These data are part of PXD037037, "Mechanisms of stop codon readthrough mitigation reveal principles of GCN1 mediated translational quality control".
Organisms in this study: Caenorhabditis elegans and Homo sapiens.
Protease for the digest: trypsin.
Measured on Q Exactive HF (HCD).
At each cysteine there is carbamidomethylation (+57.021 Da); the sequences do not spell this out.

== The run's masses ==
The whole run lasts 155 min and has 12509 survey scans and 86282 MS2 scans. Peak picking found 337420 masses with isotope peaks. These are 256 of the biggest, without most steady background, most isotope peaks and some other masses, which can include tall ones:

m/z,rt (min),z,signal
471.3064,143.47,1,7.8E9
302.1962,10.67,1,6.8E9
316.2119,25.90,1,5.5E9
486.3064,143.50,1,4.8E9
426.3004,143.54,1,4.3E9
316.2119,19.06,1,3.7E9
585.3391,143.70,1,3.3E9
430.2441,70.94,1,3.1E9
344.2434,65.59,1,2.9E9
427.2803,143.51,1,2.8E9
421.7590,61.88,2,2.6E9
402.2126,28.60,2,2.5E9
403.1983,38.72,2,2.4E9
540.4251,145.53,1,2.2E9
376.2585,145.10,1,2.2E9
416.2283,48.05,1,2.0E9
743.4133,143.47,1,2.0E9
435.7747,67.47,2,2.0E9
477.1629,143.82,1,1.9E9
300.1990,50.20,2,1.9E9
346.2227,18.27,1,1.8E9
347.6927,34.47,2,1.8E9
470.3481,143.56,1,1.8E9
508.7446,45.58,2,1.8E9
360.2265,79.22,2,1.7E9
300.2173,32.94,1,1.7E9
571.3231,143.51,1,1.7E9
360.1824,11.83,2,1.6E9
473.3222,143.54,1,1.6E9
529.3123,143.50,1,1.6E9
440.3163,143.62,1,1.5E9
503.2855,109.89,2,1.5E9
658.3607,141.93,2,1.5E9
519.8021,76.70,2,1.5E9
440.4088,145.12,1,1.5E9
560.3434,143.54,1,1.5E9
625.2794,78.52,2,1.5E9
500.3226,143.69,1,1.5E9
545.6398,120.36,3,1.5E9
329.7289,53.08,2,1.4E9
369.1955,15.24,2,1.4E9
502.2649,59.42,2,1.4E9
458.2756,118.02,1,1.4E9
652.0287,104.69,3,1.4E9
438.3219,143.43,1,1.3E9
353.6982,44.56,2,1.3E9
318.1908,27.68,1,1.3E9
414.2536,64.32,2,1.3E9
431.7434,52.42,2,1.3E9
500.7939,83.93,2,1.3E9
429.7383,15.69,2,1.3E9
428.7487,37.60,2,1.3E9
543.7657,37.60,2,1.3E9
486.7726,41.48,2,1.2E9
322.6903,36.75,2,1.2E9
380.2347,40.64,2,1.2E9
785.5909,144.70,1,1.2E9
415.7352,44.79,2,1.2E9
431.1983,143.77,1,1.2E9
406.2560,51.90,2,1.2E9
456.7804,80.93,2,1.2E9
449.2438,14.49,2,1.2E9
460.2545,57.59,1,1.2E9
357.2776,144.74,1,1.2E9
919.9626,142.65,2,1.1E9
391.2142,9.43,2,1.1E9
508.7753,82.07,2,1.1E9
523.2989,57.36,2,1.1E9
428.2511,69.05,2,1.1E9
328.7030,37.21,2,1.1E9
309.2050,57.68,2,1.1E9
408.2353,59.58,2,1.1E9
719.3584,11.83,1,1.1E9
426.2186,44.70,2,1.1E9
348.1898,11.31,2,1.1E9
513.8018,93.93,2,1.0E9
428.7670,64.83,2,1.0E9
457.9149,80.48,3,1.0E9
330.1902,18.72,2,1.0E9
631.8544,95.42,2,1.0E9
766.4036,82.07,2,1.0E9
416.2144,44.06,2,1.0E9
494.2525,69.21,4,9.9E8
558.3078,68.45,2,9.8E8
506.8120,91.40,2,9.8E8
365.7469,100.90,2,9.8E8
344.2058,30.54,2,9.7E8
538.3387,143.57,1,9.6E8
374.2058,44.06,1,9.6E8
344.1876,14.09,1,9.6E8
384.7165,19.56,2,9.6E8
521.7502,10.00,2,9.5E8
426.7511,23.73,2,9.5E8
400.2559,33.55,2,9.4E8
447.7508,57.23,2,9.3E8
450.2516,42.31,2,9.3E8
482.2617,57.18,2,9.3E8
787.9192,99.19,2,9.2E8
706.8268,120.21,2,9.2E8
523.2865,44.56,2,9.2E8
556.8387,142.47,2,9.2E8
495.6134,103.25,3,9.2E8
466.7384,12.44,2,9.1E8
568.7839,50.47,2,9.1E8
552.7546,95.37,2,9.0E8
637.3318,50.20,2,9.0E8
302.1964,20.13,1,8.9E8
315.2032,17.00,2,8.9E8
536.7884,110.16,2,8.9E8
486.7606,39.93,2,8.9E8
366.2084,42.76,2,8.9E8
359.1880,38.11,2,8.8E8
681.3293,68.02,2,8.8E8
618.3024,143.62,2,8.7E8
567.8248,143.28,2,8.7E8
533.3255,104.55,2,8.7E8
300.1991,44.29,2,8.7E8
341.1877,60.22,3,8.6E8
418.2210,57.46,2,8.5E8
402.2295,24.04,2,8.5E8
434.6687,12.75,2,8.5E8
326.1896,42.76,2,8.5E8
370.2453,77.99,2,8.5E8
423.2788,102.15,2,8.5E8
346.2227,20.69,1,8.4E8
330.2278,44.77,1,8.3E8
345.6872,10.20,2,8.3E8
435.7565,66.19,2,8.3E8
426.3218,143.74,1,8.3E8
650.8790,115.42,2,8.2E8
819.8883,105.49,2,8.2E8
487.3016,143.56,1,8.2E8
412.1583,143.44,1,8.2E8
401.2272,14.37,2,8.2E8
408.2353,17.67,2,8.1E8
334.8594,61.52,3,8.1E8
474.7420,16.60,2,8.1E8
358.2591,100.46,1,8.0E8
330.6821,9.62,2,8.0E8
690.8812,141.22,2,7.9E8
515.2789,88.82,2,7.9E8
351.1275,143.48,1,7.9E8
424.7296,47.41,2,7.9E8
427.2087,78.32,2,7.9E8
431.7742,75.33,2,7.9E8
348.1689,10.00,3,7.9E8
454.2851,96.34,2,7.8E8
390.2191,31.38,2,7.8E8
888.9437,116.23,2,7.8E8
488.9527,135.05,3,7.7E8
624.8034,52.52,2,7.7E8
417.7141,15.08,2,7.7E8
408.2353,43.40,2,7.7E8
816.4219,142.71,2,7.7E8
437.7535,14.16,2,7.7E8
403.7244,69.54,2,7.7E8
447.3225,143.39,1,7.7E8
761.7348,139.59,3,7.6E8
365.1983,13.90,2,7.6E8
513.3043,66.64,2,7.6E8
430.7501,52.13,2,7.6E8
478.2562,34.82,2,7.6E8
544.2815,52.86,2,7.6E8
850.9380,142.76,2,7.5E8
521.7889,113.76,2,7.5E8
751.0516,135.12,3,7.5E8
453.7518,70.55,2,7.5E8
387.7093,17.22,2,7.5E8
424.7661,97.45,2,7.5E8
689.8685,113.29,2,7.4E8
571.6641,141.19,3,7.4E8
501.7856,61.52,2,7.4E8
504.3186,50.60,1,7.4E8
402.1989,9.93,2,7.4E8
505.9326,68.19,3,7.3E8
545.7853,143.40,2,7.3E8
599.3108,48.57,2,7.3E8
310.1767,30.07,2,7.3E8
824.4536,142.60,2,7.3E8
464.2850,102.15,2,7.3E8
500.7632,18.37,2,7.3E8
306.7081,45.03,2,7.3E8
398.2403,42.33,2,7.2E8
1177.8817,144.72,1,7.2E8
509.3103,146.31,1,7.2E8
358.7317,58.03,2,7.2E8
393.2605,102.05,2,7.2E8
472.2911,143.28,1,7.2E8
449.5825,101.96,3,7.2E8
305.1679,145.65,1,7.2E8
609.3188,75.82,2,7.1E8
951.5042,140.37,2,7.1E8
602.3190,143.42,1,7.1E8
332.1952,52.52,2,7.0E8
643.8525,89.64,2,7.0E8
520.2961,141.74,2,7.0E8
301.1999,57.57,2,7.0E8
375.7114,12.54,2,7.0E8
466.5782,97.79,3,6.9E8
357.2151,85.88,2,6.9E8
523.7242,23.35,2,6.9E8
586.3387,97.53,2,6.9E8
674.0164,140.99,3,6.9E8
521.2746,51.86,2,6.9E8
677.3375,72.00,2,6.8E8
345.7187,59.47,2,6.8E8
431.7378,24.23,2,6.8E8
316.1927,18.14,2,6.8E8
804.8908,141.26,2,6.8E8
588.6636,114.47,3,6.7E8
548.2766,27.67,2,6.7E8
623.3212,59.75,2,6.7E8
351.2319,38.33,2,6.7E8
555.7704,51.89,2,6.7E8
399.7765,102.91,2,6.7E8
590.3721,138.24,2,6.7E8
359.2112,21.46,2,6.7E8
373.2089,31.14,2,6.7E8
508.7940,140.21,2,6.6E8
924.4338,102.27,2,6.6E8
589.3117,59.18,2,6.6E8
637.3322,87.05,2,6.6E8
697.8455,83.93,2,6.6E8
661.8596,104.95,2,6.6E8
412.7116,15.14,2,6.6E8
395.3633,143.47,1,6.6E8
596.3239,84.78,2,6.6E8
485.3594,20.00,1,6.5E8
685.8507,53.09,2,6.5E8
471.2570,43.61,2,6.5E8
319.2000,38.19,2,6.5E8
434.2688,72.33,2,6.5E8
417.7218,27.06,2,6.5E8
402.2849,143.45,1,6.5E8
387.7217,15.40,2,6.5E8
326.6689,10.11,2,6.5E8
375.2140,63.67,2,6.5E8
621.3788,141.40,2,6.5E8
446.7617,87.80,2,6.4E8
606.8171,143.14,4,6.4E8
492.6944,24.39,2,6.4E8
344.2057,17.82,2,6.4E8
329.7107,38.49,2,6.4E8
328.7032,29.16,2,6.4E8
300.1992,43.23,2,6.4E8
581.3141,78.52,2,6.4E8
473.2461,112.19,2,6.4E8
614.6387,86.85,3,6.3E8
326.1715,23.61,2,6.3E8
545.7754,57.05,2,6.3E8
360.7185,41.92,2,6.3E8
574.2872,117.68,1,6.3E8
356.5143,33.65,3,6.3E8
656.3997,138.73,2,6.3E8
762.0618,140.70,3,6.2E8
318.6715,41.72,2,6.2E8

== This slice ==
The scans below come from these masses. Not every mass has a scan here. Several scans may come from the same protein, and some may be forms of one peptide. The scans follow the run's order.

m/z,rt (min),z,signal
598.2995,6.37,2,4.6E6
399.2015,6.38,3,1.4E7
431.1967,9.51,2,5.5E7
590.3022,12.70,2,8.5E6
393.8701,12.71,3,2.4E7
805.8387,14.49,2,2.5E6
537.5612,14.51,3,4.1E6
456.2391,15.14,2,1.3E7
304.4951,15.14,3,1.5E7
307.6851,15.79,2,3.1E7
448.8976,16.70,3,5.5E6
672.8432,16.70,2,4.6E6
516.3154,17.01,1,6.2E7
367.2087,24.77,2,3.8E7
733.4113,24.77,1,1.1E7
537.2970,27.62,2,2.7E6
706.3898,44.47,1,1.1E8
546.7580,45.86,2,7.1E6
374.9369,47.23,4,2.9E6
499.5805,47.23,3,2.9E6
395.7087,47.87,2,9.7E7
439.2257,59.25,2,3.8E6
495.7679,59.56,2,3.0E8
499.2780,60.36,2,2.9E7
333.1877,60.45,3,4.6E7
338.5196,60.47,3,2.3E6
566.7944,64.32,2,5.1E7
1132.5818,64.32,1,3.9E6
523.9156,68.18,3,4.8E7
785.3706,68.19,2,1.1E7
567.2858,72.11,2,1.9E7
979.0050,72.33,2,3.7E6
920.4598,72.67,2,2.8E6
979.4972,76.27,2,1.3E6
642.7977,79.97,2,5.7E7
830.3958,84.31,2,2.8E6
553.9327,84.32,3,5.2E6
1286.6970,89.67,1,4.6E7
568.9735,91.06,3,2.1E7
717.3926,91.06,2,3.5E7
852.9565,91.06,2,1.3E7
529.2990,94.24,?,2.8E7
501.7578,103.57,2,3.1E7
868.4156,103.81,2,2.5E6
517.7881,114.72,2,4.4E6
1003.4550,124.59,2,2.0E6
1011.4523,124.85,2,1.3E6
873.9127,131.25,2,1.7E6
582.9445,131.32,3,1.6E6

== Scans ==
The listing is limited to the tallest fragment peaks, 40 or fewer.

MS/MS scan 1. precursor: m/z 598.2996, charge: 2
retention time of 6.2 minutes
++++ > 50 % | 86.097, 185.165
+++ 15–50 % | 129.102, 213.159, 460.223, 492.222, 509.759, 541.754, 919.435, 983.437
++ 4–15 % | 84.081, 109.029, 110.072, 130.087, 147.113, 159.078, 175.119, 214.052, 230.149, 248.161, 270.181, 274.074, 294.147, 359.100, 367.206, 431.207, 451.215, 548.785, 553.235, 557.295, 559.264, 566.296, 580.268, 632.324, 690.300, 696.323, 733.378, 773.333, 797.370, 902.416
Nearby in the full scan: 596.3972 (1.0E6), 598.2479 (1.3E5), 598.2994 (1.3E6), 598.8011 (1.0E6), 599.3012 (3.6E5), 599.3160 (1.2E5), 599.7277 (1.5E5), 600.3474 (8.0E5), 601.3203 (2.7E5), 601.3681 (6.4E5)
Shortlist:
1) LVGETHQHM(+15.99)K: 99%
Peak identities: 84.081 (imm(K-NH3)) | 86.097 (imm(L/I)) | 110.072 (imm(H)) | 129.102 (y1-H2O) | 130.087 (y1-NH3) | 147.113 (y1) | 185.165 (a2) | 213.159 (b2) | 230.149 (y2-CH4SO) | 270.181 (b3) | 294.147 (y2) | 367.206 (y3-CH4SO) | 431.207 (y3) | 460.223 (y8-CH4SO++) | 492.222 (y8++) | 509.759 (y9-CH4SO++) | 541.754 (y9++) | 559.264 (y4) | 566.296 (parent-CH4SO++) | 632.324 (y5-CH4SO) | 696.323 (y5) | 733.378 (y6-CH4SO) | 797.370 (y6) | 919.435 (y8-CH4SO) | 983.437 (y8)

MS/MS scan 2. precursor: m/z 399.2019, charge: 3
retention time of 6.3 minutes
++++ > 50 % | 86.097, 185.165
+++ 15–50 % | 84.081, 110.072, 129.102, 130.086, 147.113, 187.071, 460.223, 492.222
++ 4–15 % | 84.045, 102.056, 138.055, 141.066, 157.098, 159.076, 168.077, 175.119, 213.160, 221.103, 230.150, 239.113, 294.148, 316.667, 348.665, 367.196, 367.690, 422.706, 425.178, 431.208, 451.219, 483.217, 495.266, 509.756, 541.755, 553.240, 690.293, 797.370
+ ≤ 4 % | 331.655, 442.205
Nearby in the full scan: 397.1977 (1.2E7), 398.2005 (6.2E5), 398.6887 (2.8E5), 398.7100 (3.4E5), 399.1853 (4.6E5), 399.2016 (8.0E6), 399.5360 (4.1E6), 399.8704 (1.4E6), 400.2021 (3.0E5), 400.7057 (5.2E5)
The same neutral mass as scan 1, in a different charge state and at about the same time. Shared peaks include scan 1's b2, y1, y2, y3, y6, y8++ and y9++.
Shortlist:
1) LVGETHQHM(+15.99)K: 99%
Peak identities: 84.045 (imm(E-H2O)) | 84.081 (imm(K-NH3)) | 86.097 (imm(L/I)) | 102.056 (imm(E)) | 110.072 (imm(H)) | 129.102 (y1-H2O) | 130.086 (y1-NH3) | 147.113 (y1) | 157.098 (VG internal) | 159.076 (GE-CO internal) | 185.165 (a2) | 187.071 (GE internal) | 213.160 (b2) | 221.103 (TH-H2O internal) | 230.150 (y2-CH4SO) | 239.113 (TH internal) | 294.148 (y2) | 316.667 (y5-CH4SO++) | 348.665 (y5++) | 425.178 (GETH internal) | 431.208 (y3) | 460.223 (y8-CH4SO++) | 483.217 (y8-H2O++) | 492.222 (y8++) | 495.266 (y4-CH4SO) | 509.756 (y9-CH4SO++) | 541.755 (y9++) | 797.370 (y6)

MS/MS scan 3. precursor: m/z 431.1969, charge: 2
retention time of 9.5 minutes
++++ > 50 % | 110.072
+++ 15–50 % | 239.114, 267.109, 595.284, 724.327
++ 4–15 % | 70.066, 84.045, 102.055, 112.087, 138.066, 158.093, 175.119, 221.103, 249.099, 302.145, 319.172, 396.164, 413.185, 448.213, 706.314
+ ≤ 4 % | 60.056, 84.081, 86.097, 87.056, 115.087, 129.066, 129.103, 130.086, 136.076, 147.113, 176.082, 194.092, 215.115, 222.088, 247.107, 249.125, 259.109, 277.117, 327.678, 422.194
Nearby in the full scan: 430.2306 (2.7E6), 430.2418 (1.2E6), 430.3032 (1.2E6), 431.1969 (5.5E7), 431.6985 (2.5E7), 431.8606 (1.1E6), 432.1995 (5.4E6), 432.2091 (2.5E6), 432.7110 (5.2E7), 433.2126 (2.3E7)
Shortlist:
1) HEFESGR: 99%
Peak identities: 84.045 (imm(E-H2O)) | 102.055 (imm(E)) | 110.072 (imm(H)) | 112.087 (imm(R-NH3)) | 158.093 (y1-NH3) | 175.119 (y1) | 215.115 (y2-NH3) | 239.114 (a2) | 249.099 (b2-H2O) | 249.125 (EF-CO internal) | 259.109 (EF-H2O internal) | 267.109 (b2) | 277.117 (EF internal) | 302.145 (y3-NH3) | 319.172 (y3) | 396.164 (b3-H2O) | 422.194 (parent-H2O++) | 448.213 (y4) | 595.284 (y5) | 706.314 (y6-H2O) | 724.327 (y6)

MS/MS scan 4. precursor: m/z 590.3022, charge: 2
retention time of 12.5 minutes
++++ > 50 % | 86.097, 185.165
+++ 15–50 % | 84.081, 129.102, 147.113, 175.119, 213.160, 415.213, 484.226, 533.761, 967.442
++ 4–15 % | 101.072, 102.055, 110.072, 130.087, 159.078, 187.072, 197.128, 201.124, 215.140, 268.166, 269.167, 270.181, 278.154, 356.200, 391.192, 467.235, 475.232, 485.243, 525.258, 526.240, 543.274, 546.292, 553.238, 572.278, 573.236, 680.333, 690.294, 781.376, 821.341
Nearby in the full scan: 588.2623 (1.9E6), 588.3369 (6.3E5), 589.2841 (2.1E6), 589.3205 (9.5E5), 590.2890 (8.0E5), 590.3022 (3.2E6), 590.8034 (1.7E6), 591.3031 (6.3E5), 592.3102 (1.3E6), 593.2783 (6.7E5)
Relative to scan 2, this peptide measures about 15.99 Da lighter. Shared peaks include that scan's b2 and y1. Moved by the same mass, divided by the ion's charge: scan 2's y2 to 278.154, y3 to 415.213, y6 to 781.376, y8++ to 484.226, y9++ to 533.761.
Shortlist:
1) LVGETHQHMK: 99%
Peak identities: 84.081 (imm(K-NH3)) | 86.097 (imm(L/I)) | 101.072 (imm(Q)) | 102.055 (imm(E)) | 110.072 (imm(H)) | 129.102 (y1-H2O) | 130.087 (y1-NH3) | 147.113 (y1) | 159.078 (GE-CO internal) | 185.165 (a2) | 187.072 (GE internal) | 213.160 (b2) | 270.181 (b3) | 278.154 (y2) | 391.192 (y6++) | 415.213 (y3) | 484.226 (y8++) | 525.258 (y4-H2O) | 526.240 (y4-NH3) | 533.761 (y9++) | 543.274 (y4) | 680.333 (y5) | 781.376 (y6) | 967.442 (y8)

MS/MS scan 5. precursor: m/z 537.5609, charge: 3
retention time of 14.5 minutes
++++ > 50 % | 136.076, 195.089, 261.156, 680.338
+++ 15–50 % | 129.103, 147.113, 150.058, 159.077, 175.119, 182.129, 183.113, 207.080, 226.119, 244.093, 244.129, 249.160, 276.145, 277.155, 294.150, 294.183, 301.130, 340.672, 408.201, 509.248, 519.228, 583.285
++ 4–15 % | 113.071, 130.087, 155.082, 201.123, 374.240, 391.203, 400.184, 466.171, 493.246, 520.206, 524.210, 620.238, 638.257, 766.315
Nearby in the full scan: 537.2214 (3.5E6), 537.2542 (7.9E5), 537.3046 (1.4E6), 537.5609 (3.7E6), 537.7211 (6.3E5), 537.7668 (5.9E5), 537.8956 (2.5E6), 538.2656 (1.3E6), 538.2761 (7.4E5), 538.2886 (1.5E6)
Shortlist:
1) YHGHSM(+15.99)SDPGTSYR: 90%
Peak identities: 136.076 (imm(Y)) | 175.119 (y1) | 301.130 (b2) | 340.672 (y6++) | 466.171 (b8++) | 583.285 (y5) | 680.338 (y6)

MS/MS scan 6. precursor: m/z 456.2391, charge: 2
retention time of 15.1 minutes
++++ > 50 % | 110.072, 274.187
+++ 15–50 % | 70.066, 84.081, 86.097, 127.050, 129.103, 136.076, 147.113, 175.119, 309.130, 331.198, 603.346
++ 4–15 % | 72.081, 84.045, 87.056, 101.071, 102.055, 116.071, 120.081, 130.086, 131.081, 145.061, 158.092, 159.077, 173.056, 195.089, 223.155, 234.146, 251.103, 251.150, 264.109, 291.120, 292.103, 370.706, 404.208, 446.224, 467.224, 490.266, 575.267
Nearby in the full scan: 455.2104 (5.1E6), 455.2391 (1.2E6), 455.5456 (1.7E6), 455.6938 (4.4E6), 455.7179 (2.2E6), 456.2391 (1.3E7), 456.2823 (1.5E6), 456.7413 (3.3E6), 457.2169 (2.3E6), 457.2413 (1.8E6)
Shortlist:
1) NGHLTDVR: 99%
Peak identities: 72.081 (imm(V)) | 86.097 (imm(L/I)) | 87.056 (a1) | 110.072 (imm(H)) | 158.092 (y1-NH3) | 175.119 (y1) | 195.089 (GH internal) | 223.155 (HL-CO internal) | 251.150 (HL internal) | 274.187 (y2) | 291.120 (b3-H2O) | 292.103 (b3-NH3) | 309.130 (b3) | 370.706 (y6++) | 404.208 (b4-H2O) | 467.224 (HLTD internal) | 490.266 (y4) | 603.346 (y5)

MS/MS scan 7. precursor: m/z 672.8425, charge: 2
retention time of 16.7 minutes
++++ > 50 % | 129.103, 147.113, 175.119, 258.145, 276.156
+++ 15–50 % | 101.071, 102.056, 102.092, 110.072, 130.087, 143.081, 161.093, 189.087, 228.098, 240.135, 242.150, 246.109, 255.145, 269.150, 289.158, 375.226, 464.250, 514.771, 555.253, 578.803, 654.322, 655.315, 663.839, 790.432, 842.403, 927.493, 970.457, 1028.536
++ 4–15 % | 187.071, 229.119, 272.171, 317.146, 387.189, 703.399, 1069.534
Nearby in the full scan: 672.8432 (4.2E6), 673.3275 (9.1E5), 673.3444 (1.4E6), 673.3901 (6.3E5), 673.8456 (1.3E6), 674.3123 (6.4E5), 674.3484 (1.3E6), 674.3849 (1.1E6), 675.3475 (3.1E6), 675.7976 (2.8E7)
Shortlist:
1) STGATHSTVQVEK: 99%
Peak identities: 101.071 (imm(Q)) | 102.056 (imm(E)) | 110.072 (imm(H)) | 129.103 (y1-H2O) | 130.087 (y1-NH3) | 147.113 (y1) | 161.093 (a2) | 189.087 (b2) | 228.098 (b3-H2O) | 229.119 (VE internal) | 246.109 (b3) | 258.145 (y2-H2O) | 276.156 (y2) | 317.146 (b4) | 375.226 (y3) | 464.250 (y8++) | 514.771 (y9++) | 555.253 (b6) | 578.803 (y11++) | 663.839 (parent-H2O++) | 703.399 (y6) | 790.432 (y7) | 842.403 (b9) | 927.493 (y8) | 970.457 (b10) | 1028.536 (y9) | 1069.534 (b11)

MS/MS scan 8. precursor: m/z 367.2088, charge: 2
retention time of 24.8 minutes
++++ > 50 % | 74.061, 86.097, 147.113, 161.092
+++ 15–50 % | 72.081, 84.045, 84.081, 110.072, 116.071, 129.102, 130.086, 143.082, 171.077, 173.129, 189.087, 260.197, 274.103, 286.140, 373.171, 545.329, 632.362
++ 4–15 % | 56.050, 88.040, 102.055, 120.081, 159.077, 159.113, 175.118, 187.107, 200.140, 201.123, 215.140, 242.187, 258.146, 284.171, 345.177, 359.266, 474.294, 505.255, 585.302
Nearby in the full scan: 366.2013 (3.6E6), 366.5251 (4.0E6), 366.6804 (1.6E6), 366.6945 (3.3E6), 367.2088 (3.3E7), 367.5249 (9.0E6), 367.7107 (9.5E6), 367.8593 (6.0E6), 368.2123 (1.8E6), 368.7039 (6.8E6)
Shortlist:
1) TSADVLK: 99%
Peak identities: 72.081 (imm(V)) | 74.061 (a1) | 84.081 (imm(K-NH3)) | 86.097 (imm(L/I)) | 88.040 (imm(D)) | 129.102 (y1-H2O) | 130.086 (y1-NH3) | 147.113 (y1) | 159.077 (SA internal) | 161.092 (a2) | 171.077 (b2-H2O) | 189.087 (b2) | 242.187 (y2-H2O) | 260.197 (y2) | 274.103 (SAD internal) | 286.140 (ADV internal) | 359.266 (y3) | 373.171 (SADV internal) | 474.294 (y4) | 545.329 (y5) | 632.362 (y6)

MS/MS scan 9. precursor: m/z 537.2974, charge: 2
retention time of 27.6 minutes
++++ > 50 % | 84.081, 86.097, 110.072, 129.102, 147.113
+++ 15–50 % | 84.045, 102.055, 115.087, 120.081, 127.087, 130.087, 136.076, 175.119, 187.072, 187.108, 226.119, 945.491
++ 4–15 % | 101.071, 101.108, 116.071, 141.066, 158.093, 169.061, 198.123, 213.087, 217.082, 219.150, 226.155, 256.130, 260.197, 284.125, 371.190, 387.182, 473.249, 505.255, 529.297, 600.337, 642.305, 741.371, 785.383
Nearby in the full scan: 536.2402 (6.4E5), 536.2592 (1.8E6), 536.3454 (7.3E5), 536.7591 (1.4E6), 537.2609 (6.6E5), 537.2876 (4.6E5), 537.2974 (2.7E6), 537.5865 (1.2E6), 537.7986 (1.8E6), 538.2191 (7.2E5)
Shortlist:
1) KPDDVTTGLK: 90%
Peak identities: 84.081 (imm(K-NH3)) | 86.097 (imm(L/I)) | 101.108 (a1) | 129.102 (y1-H2O) | 130.087 (y1-NH3) | 147.113 (y1) | 226.155 (b2) | 260.197 (y2) | 473.249 (y9++) | 945.491 (y9)

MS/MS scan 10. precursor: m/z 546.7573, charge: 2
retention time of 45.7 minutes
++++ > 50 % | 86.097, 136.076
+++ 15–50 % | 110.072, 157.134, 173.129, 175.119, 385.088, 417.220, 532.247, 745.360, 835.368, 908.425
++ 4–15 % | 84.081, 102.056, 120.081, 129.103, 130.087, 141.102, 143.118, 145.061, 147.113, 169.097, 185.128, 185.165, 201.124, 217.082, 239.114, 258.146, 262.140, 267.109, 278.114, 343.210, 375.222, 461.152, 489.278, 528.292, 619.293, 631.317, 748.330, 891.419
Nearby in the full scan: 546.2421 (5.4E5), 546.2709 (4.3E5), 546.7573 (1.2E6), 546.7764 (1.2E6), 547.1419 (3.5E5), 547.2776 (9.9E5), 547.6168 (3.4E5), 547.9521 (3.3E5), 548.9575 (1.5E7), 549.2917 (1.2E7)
Shortlist:
1) SGLSEEDLDK: 99%
Peak identities: 84.081 (imm(K-NH3)) | 86.097 (imm(L/I)) | 102.056 (imm(E)) | 129.103 (y1-H2O) | 130.087 (y1-NH3) | 145.061 (b2) | 147.113 (y1) | 258.146 (b3) | 262.140 (y2) | 375.222 (y3) | 461.152 (SEED internal) | 619.293 (y5) | 748.330 (y6) | 835.368 (y7)

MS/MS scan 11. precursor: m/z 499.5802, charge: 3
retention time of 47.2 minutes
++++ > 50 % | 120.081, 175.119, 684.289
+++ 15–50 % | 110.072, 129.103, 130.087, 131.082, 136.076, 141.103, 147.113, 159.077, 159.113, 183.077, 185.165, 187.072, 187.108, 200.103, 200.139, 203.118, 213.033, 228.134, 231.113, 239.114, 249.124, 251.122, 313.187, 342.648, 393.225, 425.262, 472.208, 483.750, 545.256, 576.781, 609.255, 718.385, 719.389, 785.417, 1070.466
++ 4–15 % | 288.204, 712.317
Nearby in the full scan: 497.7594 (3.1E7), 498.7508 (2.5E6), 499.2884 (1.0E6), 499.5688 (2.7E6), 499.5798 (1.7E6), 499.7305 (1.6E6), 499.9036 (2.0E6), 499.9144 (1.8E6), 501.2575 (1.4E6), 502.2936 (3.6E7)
Shortlist:
1) ASSVADFEQHHIR: 99%
Peak identities: 110.072 (imm(H)) | 120.081 (imm(F)) | 131.082 (a2) | 159.077 (b2) | 175.119 (y1) | 288.204 (y2) | 425.262 (y3) | 483.750 (y7++) | 576.781 (y9++)

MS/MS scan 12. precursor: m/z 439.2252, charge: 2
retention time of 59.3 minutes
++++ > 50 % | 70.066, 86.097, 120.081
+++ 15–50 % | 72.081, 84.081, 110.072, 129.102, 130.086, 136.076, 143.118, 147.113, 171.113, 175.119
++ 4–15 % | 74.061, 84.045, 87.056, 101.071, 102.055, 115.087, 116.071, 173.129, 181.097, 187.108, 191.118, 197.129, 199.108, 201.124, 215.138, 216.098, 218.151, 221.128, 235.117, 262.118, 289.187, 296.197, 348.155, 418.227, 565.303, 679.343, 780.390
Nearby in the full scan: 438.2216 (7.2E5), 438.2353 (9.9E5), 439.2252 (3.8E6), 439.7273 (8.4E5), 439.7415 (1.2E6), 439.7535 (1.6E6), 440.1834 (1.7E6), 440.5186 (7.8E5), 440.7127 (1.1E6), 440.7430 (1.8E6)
Shortlist:
1) PTNFEAAK: 99%
Peak identities: 70.066 (imm(P)) | 74.061 (imm(T)) | 84.045 (imm(E-H2O)) | 84.081 (imm(K-NH3)) | 87.056 (imm(N)) | 102.055 (imm(E)) | 120.081 (imm(F)) | 129.102 (y1-H2O) | 130.086 (y1-NH3) | 147.113 (y1) | 171.113 (a2) | 181.097 (b2-H2O) | 199.108 (b2) | 201.124 (y2-NH3) | 216.098 (TN internal) | 218.151 (y2) | 262.118 (NF internal) | 289.187 (y3) | 348.155 (FEA internal) | 418.227 (y4) | 565.303 (y5) | 679.343 (y6) | 780.390 (y7)

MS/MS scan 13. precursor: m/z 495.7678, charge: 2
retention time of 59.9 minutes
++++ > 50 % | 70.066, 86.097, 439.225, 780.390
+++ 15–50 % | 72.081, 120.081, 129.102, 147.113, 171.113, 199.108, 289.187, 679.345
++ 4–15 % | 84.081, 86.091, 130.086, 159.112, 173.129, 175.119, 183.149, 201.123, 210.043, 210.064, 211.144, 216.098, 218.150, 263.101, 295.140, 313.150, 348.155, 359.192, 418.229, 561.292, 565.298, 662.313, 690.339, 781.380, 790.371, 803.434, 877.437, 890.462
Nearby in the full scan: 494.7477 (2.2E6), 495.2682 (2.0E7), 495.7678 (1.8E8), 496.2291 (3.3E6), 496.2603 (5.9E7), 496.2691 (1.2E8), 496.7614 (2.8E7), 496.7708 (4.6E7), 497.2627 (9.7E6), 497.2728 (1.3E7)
Relative to scan 12, this peptide measures about 113.09 Da heavier. Recurring here: scan 12's y1, y2, y3, y4, y5, y6 and y7.
Shortlist:
1) LPTNFEAAK: 99%
Peak identities: 70.066 (imm(P)) | 84.081 (imm(K-NH3)) | 86.097 (imm(L/I)) | 120.081 (imm(F)) | 129.102 (y1-H2O) | 130.086 (y1-NH3) | 147.113 (y1) | 171.113 (PT-CO internal) | 183.149 (a2) | 199.108 (PT internal) | 201.123 (y2-NH3) | 211.144 (b2) | 216.098 (TN internal) | 218.150 (y2) | 289.187 (y3) | 295.140 (PTN-H2O internal) | 313.150 (PTN internal) | 348.155 (FEA internal) | 418.229 (y4) | 439.225 (y8++) | 565.298 (y5) | 662.313 (y6-NH3) | 679.345 (y6) | 780.390 (y7) | 877.437 (y8)

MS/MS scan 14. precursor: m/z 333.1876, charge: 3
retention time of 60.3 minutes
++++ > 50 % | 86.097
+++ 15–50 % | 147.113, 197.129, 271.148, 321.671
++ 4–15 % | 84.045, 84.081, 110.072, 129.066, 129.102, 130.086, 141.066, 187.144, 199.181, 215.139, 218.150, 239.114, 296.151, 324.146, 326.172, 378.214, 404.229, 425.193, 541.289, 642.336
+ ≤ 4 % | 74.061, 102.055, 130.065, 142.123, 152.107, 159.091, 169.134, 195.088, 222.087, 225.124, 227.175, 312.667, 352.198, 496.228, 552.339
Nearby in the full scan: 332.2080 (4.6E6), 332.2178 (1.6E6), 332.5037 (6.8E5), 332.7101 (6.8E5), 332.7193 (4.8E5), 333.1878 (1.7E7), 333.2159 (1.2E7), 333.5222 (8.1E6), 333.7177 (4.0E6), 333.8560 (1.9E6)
Shortlist:
1) ELLTHWAK: 99%
Peak identities: 74.061 (y1++) | 84.045 (imm(E-H2O)) | 84.081 (imm(K-NH3)) | 86.097 (imm(L/I)) | 102.055 (a1) | 110.072 (imm(H)) | 129.102 (y1-H2O) | 130.086 (y1-NH3) | 147.113 (y1) | 159.091 (imm(W)) | 199.181 (LL-CO internal) | 215.139 (a2) | 218.150 (y2) | 225.124 (b2-H2O) | 227.175 (LL internal) | 239.114 (TH internal) | 271.148 (y4++) | 296.151 (HW-CO internal) | 312.667 (y5-H2O++) | 321.671 (y5++) | 324.146 (HW internal) | 352.198 (LTH internal) | 378.214 (y6++) | 404.229 (y3) | 425.193 (THW internal) | 496.228 (THWA internal) | 541.289 (y4) | 642.336 (y5)

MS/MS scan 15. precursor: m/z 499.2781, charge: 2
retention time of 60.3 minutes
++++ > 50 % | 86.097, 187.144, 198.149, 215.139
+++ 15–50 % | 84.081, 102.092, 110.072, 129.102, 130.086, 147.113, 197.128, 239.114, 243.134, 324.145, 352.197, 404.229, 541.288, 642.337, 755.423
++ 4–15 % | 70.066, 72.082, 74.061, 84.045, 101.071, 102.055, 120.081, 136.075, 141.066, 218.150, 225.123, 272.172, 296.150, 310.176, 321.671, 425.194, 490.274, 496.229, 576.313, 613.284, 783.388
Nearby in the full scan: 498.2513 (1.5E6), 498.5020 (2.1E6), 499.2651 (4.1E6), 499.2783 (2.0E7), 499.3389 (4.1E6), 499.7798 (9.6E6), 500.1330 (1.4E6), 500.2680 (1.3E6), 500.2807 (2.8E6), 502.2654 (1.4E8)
The same neutral mass as scan 14, in a different charge state and at about the same time. Shared peaks include that scan's y1, y2, y3, y4, y5 and y5++.
Shortlist:
1) ELLTHWAK: 99%
Peak identities: 74.061 (imm(T)) | 84.045 (imm(E-H2O)) | 84.081 (imm(K-NH3)) | 86.097 (imm(L/I)) | 102.055 (a1) | 110.072 (imm(H)) | 129.102 (y1-H2O) | 130.086 (y1-NH3) | 147.113 (y1) | 215.139 (a2) | 218.150 (y2) | 225.123 (b2-H2O) | 239.114 (TH internal) | 243.134 (b2) | 296.150 (HW-CO internal) | 321.671 (y5++) | 324.145 (HW internal) | 352.197 (LTH internal) | 404.229 (y3) | 425.194 (THW internal) | 490.274 (parent-H2O++) | 496.229 (THWA internal) | 541.288 (y4) | 576.313 (b5-H2O) | 642.337 (y5) | 755.423 (y6)

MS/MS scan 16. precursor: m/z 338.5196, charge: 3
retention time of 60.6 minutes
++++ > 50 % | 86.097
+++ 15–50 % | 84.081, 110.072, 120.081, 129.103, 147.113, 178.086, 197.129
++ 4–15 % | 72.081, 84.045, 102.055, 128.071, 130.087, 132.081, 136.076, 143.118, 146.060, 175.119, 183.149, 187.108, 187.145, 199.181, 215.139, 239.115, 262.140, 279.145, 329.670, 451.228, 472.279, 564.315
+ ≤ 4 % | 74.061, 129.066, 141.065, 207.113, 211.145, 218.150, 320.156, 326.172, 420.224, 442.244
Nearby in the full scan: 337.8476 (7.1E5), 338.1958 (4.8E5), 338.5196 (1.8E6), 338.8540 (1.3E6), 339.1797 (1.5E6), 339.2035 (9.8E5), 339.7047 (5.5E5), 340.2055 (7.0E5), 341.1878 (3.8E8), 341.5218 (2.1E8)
Compared with scan 15, the neutral mass is about 16.00 Da heavier. The peaks in common include that scan's y1 and y2. Moved by the same mass, divided by the ion's charge: scan 15's y3 to 420.224, y5++ to 329.670.
Shortlist:
1) ELLTHW(+15.99)AK: 75%
2) anything else: 25%
Peak identities: 74.061 (y1++) | 84.045 (imm(E-H2O)) | 84.081 (imm(K-NH3)) | 86.097 (imm(L/I)) | 102.055 (a1) | 110.072 (imm(H)) | 129.103 (y1-H2O) | 130.087 (y1-NH3) | 147.113 (y1) | 215.139 (a2) | 218.150 (y2) | 239.115 (TH internal) | 279.145 (y4++) | 329.670 (y5++) | 420.224 (y3)

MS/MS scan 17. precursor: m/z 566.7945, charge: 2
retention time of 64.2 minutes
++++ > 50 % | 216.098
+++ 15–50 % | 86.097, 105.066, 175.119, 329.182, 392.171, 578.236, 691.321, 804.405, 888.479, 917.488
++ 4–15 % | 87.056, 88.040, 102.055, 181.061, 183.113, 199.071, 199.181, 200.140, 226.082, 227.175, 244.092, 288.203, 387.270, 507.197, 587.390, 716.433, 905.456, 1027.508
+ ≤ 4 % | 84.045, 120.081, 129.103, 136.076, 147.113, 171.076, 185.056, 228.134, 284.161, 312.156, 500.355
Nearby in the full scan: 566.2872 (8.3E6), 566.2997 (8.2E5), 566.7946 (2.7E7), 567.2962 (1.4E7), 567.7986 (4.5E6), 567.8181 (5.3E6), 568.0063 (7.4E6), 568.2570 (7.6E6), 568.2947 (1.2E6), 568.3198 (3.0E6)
Shortlist:
1) SQILLADGCR: 99%
Peak identities: 84.045 (imm(Q-NH3)) | 86.097 (imm(L/I)) | 88.040 (imm(D)) | 175.119 (y1) | 199.071 (b2-NH3) | 199.181 (IL-CO internal) | 216.098 (b2) | 227.175 (IL internal) | 244.092 (ADG internal) | 312.156 (b3-NH3) | 329.182 (b3) | 392.171 (y3) | 507.197 (y4) | 578.236 (y5) | 691.321 (y6) | 804.405 (y7) | 917.488 (y8)

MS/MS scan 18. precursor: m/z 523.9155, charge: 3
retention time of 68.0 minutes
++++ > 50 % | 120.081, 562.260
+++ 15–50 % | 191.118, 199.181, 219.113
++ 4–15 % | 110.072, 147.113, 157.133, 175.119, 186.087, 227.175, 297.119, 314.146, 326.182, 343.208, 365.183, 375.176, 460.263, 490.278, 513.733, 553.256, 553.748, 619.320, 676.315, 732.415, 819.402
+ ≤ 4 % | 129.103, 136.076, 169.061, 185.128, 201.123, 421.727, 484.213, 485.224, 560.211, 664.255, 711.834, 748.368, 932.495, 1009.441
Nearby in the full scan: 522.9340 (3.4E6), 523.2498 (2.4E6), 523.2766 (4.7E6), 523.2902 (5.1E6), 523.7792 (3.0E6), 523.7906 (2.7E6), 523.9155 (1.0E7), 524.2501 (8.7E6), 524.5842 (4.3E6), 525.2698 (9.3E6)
Shortlist:
1) FALDPGGSSYDRER: 99%
Peak identities: 120.081 (imm(F)) | 136.076 (imm(Y)) | 157.133 (AL-CO internal) | 175.119 (y1) | 185.128 (AL internal) | 191.118 (a2) | 219.113 (b2) | 460.263 (y3) | 485.224 (y8++) | 513.733 (y9++) | 553.256 (y10-H2O++) | 553.748 (y10-NH3++) | 562.260 (y10++) | 676.315 (y12++) | 711.834 (y13++) | 1009.441 (y9-NH3)

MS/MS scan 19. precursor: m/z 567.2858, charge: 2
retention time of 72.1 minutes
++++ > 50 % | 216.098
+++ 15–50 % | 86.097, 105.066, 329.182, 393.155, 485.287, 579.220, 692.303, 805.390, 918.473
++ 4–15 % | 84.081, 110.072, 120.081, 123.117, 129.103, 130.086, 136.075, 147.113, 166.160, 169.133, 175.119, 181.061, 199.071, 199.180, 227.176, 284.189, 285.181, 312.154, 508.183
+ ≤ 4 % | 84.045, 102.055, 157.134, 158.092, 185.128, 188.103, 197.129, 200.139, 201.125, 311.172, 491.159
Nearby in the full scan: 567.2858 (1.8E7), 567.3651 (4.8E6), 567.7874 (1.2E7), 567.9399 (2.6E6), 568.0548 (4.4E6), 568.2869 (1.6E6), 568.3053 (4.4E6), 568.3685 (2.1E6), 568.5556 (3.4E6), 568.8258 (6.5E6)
Shortlist: no confident match

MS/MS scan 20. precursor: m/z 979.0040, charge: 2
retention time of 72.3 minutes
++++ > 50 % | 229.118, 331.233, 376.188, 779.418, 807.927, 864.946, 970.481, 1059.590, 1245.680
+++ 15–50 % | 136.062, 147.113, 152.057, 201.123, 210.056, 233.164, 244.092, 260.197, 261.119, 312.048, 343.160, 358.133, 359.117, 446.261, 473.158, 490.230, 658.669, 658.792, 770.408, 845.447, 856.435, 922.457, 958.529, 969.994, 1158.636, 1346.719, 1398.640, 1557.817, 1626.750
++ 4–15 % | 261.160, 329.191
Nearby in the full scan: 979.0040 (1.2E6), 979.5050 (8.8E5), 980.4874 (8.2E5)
Shortlist:
1) LDNGPNTSVTLNREDALK: 99%
Peak identities: 147.113 (y1) | 201.123 (a2) | 229.118 (b2) | 260.197 (y2) | 331.233 (y3) | 343.160 (b3) | 446.261 (y4) | 770.408 (y14-H2O++) | 779.418 (y14++) | 807.927 (y15++) | 845.447 (y7) | 856.435 (y16-NH3++) | 864.946 (y16++) | 922.457 (y17++) | 958.529 (y8) | 969.994 (parent-H2O++) | 970.481 (parent-NH3++) | 1059.590 (y9) | 1158.636 (y10) | 1245.680 (y11) | 1346.719 (y12) | 1557.817 (y14) | 1626.750 (b15)

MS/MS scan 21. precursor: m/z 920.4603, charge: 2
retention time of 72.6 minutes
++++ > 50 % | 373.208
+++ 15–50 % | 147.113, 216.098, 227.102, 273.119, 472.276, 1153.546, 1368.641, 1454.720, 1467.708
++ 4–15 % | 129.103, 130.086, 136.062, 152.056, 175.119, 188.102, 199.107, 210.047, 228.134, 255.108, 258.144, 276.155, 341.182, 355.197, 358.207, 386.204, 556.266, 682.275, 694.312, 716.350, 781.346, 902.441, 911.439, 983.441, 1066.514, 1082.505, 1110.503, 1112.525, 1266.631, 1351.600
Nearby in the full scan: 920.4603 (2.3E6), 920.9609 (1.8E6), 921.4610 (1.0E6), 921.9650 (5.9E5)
Shortlist:
1) NTGISTISHNVEDVPEK: 99%
Peak identities: 129.103 (y1-H2O) | 130.086 (y1-NH3) | 147.113 (y1) | 188.102 (a2) | 199.107 (PE-CO internal) | 216.098 (b2) | 227.102 (PE internal) | 255.108 (b3-H2O) | 258.144 (y2-H2O) | 273.119 (b3) | 276.155 (y2) | 355.197 (y3-H2O) | 358.207 (a4) | 373.208 (y3) | 386.204 (b4) | 472.276 (y4) | 716.350 (y6) | 1066.514 (y9) | 1153.546 (y10) | 1266.631 (y11) | 1351.600 (b13-NH3) | 1368.641 (b13) | 1454.720 (y13) | 1467.708 (b14)

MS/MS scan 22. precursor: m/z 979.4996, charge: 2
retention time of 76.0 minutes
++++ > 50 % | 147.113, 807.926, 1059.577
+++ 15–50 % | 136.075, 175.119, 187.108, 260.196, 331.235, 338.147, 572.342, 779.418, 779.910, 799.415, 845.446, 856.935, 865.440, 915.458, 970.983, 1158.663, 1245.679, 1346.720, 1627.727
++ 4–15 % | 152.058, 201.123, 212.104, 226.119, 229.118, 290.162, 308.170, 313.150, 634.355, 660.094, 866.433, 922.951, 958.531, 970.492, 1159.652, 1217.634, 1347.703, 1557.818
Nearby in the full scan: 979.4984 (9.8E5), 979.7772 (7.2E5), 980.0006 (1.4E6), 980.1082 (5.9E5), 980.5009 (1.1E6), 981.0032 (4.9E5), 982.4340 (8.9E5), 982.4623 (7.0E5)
Relative to scan 20, this peptide measures about 0.99 Da heavier. Recurring here: that scan's y7, y8, y9, y11, y12, y14, y14++ and y15++. Shifted by that mass, divided by the ion's charge: scan 20's y16++ to 865.440, y17++ to 922.951.
Shortlist:
1) LDN(+0.98)GPNTSVTLNREDALK: 99%
Peak identities: 147.113 (y1) | 187.108 (SV internal) | 201.123 (a2) | 212.104 (PN internal) | 229.118 (b2) | 260.196 (y2) | 313.150 (PNT internal) | 331.235 (y3) | 779.418 (y14++) | 799.415 (y15-NH3++) | 807.926 (y15++) | 845.446 (y7) | 865.440 (y16++) | 922.951 (y17++) | 958.531 (y8) | 970.492 (parent-H2O++) | 970.983 (parent-NH3++) | 1059.577 (y9) | 1245.679 (y11) | 1346.720 (y12) | 1557.818 (y14)

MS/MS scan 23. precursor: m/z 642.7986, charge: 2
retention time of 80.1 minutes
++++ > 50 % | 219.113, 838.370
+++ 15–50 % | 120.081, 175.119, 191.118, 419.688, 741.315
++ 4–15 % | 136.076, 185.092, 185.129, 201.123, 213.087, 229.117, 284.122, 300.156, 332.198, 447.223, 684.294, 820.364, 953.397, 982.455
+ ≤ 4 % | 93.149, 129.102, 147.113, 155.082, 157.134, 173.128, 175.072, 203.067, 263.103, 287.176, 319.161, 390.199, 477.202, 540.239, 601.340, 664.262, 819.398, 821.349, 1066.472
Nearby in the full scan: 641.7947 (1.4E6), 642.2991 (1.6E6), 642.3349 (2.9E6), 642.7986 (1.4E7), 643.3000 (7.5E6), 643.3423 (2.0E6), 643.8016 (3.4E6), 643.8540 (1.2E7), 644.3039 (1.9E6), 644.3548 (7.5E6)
Relative to scan 18, this peptide measures about 285.14 Da lighter. Shared peaks include that scan's b2 and y1. Moved by the same mass, divided by the ion's charge: that scan's y10++ to 419.688 (y8++ here).
Shortlist:
1) FALDPGGSSYDR: 99%
Peak identities: 120.081 (imm(F)) | 136.076 (imm(Y)) | 155.082 (PG internal) | 157.134 (AL-CO internal) | 175.072 (SS internal) | 175.119 (y1) | 185.092 (DP-CO internal) | 185.129 (AL internal) | 191.118 (a2) | 201.123 (LD-CO internal) | 213.087 (DP internal) | 219.113 (b2) | 229.117 (LD internal) | 300.156 (ALD internal) | 332.198 (b3) | 419.688 (y8++) | 447.223 (b4) | 477.202 (y9++) | 540.239 (y4) | 684.294 (y6) | 741.315 (y7) | 820.364 (y8-H2O) | 821.349 (y8-NH3) | 838.370 (y8) | 953.397 (y9) | 1066.472 (y10)

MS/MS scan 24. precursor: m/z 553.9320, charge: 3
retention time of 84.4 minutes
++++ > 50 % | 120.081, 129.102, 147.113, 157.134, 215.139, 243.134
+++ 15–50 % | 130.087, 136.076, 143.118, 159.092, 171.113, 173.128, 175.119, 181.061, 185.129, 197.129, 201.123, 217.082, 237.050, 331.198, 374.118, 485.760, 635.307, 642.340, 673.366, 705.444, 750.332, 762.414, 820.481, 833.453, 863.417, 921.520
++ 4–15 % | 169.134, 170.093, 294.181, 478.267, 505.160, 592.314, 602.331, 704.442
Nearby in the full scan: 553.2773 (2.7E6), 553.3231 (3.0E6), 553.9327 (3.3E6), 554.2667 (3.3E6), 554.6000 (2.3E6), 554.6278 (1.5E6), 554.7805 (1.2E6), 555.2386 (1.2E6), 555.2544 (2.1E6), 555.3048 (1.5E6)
Shortlist:
1) NM(+15.99)DDVVHAAVNFPSK: 99%
Peak identities: 120.081 (imm(F)) | 129.102 (y1-H2O) | 130.087 (y1-NH3) | 147.113 (y1) | 331.198 (y3) | 478.267 (y4) | 485.760 (y9++) | 592.314 (y5) | 642.340 (y12++) | 673.366 (y6-H2O) | 762.414 (y7) | 833.453 (y8)

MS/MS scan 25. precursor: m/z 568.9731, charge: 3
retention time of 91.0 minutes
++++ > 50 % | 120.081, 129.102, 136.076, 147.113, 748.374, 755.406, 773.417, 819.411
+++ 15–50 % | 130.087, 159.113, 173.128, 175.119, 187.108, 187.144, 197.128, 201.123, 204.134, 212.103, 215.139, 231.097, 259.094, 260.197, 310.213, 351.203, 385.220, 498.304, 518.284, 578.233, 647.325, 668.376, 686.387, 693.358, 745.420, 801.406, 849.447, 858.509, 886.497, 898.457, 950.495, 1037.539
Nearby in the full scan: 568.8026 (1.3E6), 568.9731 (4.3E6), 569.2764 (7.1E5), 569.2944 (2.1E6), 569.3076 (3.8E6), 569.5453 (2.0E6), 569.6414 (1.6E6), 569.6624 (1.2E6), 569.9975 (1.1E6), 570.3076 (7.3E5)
Shortlist:
1) DRIITSSLATEEELK: 99%
Peak identities: 129.102 (y1-H2O) | 130.087 (y1-NH3) | 147.113 (y1) | 173.128 (SL-CO internal) | 187.144 (IT-CO internal) | 197.128 (IT-H2O internal) | 201.123 (SL internal) | 215.139 (IT internal) | 231.097 (TE internal) | 259.094 (EE internal) | 260.197 (y2) | 385.220 (b3) | 498.304 (b4) | 518.284 (y4) | 647.325 (y5) | 668.376 (b6-H2O) | 686.387 (b6) | 745.420 (a7) | 748.374 (y6) | 755.406 (b7-H2O) | 773.417 (b7) | 801.406 (y7-H2O) | 819.411 (y7) | 858.509 (a8) | 886.497 (b8)

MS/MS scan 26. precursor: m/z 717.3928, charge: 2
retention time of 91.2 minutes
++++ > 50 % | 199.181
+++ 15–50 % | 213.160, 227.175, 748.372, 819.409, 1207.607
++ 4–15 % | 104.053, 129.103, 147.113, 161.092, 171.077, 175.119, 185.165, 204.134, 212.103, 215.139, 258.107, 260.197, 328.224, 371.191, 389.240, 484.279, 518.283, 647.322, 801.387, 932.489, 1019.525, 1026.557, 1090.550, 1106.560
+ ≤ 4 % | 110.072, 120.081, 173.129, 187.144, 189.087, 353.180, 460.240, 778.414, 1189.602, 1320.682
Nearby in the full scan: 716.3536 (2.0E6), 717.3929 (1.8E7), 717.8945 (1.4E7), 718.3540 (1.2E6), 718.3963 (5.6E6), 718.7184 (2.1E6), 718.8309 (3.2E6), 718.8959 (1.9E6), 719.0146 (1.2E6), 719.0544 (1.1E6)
Compared with scan 25, this peptide measures about 271.13 Da lighter. Recurring here: scan 25's y1, y2, y4, y5, y6 and y7. Moved by the same mass: scan 25's b4 to 227.175 (b2 here).
Shortlist:
1) IITSSLATEEELK: 99%
Peak identities: 129.103 (y1-H2O) | 147.113 (y1) | 161.092 (TS-CO internal) | 171.077 (TS-H2O internal) | 187.144 (IT-CO internal) | 189.087 (TS internal) | 199.181 (a2) | 215.139 (IT internal) | 227.175 (b2) | 260.197 (y2) | 328.224 (b3) | 389.240 (y3) | 484.279 (b5-H2O) | 518.283 (y4) | 647.322 (y5) | 748.372 (y6) | 819.409 (y7) | 932.489 (y8) | 1019.525 (y9) | 1106.560 (y10) | 1189.602 (y11-H2O) | 1207.607 (y11) | 1320.682 (y12)

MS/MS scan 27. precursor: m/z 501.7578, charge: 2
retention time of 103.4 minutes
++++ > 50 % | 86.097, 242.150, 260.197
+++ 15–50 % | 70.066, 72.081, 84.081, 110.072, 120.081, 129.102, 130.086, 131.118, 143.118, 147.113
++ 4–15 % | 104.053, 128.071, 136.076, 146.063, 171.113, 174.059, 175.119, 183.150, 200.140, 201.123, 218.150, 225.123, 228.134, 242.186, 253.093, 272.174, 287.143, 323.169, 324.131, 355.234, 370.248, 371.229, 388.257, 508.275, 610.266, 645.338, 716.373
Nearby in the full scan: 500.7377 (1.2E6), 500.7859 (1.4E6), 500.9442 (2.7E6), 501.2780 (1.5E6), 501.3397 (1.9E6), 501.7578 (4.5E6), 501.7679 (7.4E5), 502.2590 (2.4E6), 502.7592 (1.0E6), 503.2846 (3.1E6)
Shortlist:
1) (+42.01)-MLAHDFVK: 99%
Peak identities: 72.081 (imm(V)) | 84.081 (imm(K-NH3)) | 86.097 (imm(L/I)) | 104.053 (imm(M)) | 110.072 (imm(H)) | 120.081 (imm(F)) | 129.102 (y1-H2O) | 130.086 (y1-NH3) | 146.063 (a1) | 147.113 (y1) | 174.059 (b1) | 287.143 (b2) | 323.169 (y5++) | 324.131 (AHD internal) | 508.275 (y4) | 610.266 (b5) | 645.338 (y5) | 716.373 (y6)

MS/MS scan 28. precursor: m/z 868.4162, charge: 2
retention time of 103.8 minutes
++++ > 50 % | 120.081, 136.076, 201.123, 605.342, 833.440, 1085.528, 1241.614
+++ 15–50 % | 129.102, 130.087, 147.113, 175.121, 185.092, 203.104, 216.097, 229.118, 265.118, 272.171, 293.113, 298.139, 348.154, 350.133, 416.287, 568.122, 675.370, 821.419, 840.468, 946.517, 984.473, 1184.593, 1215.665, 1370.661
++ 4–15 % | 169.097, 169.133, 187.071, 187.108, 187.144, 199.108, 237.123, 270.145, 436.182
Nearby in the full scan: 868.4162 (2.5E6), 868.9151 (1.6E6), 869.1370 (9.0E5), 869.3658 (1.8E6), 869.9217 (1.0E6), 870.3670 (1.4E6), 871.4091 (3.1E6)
Shortlist:
1) TTYEGVTYTDYGIPR: 99%
Peak identities: 136.076 (imm(Y)) | 175.121 (y1) | 185.092 (b2-H2O) | 187.071 (EG internal) | 201.123 (VT internal) | 203.104 (b2) | 237.123 (TY-CO internal) | 265.118 (TY internal) | 272.171 (y2) | 293.113 (YE internal) | 348.154 (b3-H2O) | 350.133 (YEG internal) | 605.342 (y5) | 821.419 (y7) | 984.473 (y8) | 1085.528 (y9) | 1184.593 (y10) | 1241.614 (y11) | 1370.661 (y12)

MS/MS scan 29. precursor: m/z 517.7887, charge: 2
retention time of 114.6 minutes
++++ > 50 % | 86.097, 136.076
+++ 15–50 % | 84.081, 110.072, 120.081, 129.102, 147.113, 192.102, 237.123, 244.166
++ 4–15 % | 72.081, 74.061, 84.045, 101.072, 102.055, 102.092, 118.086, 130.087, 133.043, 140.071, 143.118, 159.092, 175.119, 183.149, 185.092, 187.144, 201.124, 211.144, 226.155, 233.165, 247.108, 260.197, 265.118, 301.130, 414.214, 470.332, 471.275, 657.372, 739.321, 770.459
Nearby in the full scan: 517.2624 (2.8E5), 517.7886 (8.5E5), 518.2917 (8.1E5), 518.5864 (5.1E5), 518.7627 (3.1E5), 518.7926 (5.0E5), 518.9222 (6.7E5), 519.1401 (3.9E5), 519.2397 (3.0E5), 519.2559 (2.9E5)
Shortlist:
1) YTIWNLPK: 98%
Peak identities: 74.061 (imm(T)) | 84.081 (imm(K-NH3)) | 86.097 (imm(L/I)) | 129.102 (y1-H2O) | 130.087 (y1-NH3) | 136.076 (imm(Y)) | 147.113 (y1) | 159.092 (imm(W)) | 183.149 (LP-CO internal) | 211.144 (LP internal) | 226.155 (y2-H2O) | 237.123 (a2) | 244.166 (y2) | 247.108 (b2-H2O) | 265.118 (b2) | 301.130 (WN internal) | 414.214 (IWN internal) | 657.372 (y5) | 770.459 (y6)

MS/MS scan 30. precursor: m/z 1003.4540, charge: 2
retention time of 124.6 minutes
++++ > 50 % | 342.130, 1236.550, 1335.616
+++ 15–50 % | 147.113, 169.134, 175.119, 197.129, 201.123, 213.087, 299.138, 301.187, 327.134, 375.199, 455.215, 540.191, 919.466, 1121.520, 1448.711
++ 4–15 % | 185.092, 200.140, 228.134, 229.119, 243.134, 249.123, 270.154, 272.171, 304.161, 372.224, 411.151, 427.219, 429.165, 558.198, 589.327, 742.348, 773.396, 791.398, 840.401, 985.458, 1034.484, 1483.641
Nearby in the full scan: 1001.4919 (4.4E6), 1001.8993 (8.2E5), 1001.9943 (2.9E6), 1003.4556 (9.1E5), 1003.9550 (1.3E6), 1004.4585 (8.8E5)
Shortlist:
1) ESPDEIVDSDQW(+15.99)TLAER: 90%
Peak identities: 175.119 (y1) | 185.092 (SP internal) | 213.087 (PD internal) | 243.134 (EI internal) | 304.161 (y2) | 342.130 (PDE internal) | 375.199 (y3) | 411.151 (b4-H2O) | 429.165 (b4) | 455.215 (PDEI internal) | 540.191 (b5-H2O) | 558.198 (b5) | 589.327 (y5) | 773.396 (y6-H2O) | 791.398 (y6) | 919.466 (y7) | 1034.484 (y8) | 1121.520 (y9) | 1236.550 (y10) | 1335.616 (y11) | 1448.711 (y12)

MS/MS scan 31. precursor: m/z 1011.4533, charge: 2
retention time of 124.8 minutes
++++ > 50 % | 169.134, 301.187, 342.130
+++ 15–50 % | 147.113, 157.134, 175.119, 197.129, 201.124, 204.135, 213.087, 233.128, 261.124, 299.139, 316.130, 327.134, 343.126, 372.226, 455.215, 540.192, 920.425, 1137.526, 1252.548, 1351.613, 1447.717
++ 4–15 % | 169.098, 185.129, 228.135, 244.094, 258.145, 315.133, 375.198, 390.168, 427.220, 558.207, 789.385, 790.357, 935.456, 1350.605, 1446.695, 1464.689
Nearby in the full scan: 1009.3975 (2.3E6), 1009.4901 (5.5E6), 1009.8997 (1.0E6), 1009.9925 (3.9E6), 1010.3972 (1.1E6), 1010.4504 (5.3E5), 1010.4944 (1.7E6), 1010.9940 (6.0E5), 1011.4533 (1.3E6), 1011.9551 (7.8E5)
Shortlist:
1) ESPDEIVDSDQW(+31.99)TLAER: 40%
2) anything else: 60%
Peak identities: 175.119 (y1) | 342.130 (PDE internal) | 375.198 (y3) | 455.215 (PDEI internal) | 540.192 (b5-H2O) | 558.207 (b5) | 789.385 (y6-H2O) | 935.456 (y7) | 1137.526 (y9) | 1252.548 (y10) | 1351.613 (y11) | 1446.695 (y12-H2O) | 1464.689 (y12)

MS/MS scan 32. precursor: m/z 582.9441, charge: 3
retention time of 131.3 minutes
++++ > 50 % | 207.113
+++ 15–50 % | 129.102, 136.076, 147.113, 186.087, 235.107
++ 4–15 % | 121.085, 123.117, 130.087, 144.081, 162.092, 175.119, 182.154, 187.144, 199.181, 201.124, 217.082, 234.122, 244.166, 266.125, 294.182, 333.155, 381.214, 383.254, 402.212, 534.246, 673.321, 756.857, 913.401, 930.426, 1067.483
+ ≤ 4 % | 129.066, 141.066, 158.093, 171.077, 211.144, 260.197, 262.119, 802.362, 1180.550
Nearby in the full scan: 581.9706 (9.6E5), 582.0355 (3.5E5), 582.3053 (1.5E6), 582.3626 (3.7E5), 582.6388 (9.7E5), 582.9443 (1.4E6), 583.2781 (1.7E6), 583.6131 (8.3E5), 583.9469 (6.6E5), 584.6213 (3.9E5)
Shortlist:
1) SFANFLHQEYESFK: 99%
Peak identities: 129.102 (y1-H2O) | 130.087 (y1-NH3) | 136.076 (imm(Y)) | 147.113 (y1) | 158.093 (AN-CO internal) | 186.087 (AN internal) | 207.113 (a2) | 217.082 (ES internal) | 234.122 (NF-CO internal) | 235.107 (b2) | 262.119 (NF internal) | 266.125 (HQ internal) | 294.182 (y2) | 333.155 (FAN internal) | 381.214 (y3) | 534.246 (y8++) | 673.321 (y5) | 756.857 (y12++) | 802.362 (y6) | 913.401 (y7-NH3) | 930.426 (y7) | 1067.483 (y8) | 1180.550 (y9)

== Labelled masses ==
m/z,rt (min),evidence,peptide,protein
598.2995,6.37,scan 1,LVGETHQHM(+15.99)K,nuo-3
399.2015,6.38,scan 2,LVGETHQHM(+15.99)K,nuo-3
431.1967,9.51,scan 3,HEFESGR,cgp-1
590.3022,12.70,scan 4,LVGETHQHMK,nuo-3
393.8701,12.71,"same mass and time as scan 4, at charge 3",LVGETHQHMK,nuo-3
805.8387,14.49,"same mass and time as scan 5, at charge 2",YHGHSM(+15.99)SDPGTSYR,pdha-1
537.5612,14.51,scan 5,YHGHSM(+15.99)SDPGTSYR,pdha-1
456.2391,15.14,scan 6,NGHLTDVR,nuo-3
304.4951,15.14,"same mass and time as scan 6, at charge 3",NGHLTDVR,nuo-3
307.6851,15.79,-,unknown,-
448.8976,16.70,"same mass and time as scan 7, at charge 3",STGATHSTVQVEK,slc-30a5
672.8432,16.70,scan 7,STGATHSTVQVEK,slc-30a5
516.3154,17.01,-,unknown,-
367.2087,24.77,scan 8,TSADVLK,pdha-1
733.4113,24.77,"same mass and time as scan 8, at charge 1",TSADVLK,pdha-1
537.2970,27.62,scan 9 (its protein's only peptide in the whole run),KPDDVTTGLK,Phosphoprotein (O45548) (rests on one peptide)
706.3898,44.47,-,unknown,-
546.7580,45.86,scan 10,SGLSEEDLDK,cgp-1
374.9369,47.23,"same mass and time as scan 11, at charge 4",ASSVADFEQHHIR,mfsc-1
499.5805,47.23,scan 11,ASSVADFEQHHIR,mfsc-1
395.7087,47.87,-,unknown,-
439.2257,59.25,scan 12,PTNFEAAK,atp-4
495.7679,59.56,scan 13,LPTNFEAAK,atp-4
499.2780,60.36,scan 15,ELLTHWAK,C16A3.5
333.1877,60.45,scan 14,ELLTHWAK,C16A3.5
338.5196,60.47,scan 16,ELLTHW(+15.99)AK (uncertain),"C16A3.5, if the peptide is right"
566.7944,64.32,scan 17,SQILLADGCR,C16A3.5
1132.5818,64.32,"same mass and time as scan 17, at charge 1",SQILLADGCR,C16A3.5
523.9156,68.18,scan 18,FALDPGGSSYDRER,C16A3.5
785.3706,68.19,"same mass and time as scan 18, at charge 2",FALDPGGSSYDRER,C16A3.5
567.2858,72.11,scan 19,unknown,-
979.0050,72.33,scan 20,LDNGPNTSVTLNREDALK,pdha-1
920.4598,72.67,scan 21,NTGISTISHNVEDVPEK,mfsc-1
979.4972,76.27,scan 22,LDN(+0.98)GPNTSVTLNREDALK,pdha-1
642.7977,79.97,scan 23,FALDPGGSSYDR,C16A3.5
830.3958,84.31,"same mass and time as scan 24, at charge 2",NM(+15.99)DDVVHAAVNFPSK,cgp-1
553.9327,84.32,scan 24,NM(+15.99)DDVVHAAVNFPSK,cgp-1
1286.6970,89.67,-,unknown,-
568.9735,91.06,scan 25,DRIITSSLATEEELK,pdha-1
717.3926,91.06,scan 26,IITSSLATEEELK,pdha-1
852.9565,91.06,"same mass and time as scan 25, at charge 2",DRIITSSLATEEELK,pdha-1
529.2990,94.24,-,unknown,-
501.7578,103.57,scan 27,(+42.01)-MLAHDFVK,slc-30a5
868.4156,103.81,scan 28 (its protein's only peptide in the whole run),TTYEGVTYTDYGIPR,F-box domain-containing protein (O76651) (rests on one peptide)
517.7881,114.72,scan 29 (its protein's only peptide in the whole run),YTIWNLPK,F42A8.1 (rests on one peptide)
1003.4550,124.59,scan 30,ESPDEIVDSDQW(+15.99)TLAER,C16A3.5
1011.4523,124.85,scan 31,ESPDEIVDSDQW(+31.99)TLAER (only a guess),"C16A3.5, if the peptide is right"
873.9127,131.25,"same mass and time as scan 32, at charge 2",SFANFLHQEYESFK,cee-1
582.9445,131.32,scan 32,SFANFLHQEYESFK,cee-1

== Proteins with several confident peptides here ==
- Scans 1, 2, 4 and 6: 2 peptides of NADH dehydrogenase [ubiquinone] 1 alpha subcomplex subunit 6 (nuo-3, O18236). These scans cover residues 73-80 and 85-94 of its 131 residues.
- Scans 3, 10 and 24: 3 peptides of GTP-binding protein cgp-1 (cgp-1, Q18905). These scans cover residues 83-92, 181-187 and 321-335 of its 613 residues.
- Scans 5, 8, 20, 22, 25 and 26: 5 peptides of Probable pyruvate dehydrogenase E1 component subunit alpha, mitochondrial (pdha-1, P52899). These scans cover residues 40-57, 283-296, 316-330 and 386-392 of its 397 residues.
- Scans 7 and 27: 2 peptides of Proton-coupled zinc antiporter SLC30A5 (slc-30a5, Q8WQB6). These scans cover residues 1-8 and 685-697 of its 746 residues.
- Scans 11 and 21: 2 peptides of Major facilitator superfamily (MFS) profile domain-containing protein (mfsc-1, D1MN75). These scans cover residues 472-501 of its 502 residues.
- Scans 12 and 13: 2 peptides of ATP synthase-coupling factor 6, mitochondrial (atp-4, O16517). These scans cover residues 73-81 of its 129 residues.
- Scans 14, 15, 17, 18, 23 and 30: 5 peptides of NADH dehydrogenase [ubiquinone] 1 beta subcomplex subunit 9 (C16A3.5, Q18036). These scans cover residues 63-72, 85-115 and 131-138 of its 163 residues. Scans 16 and 31 may belong here too.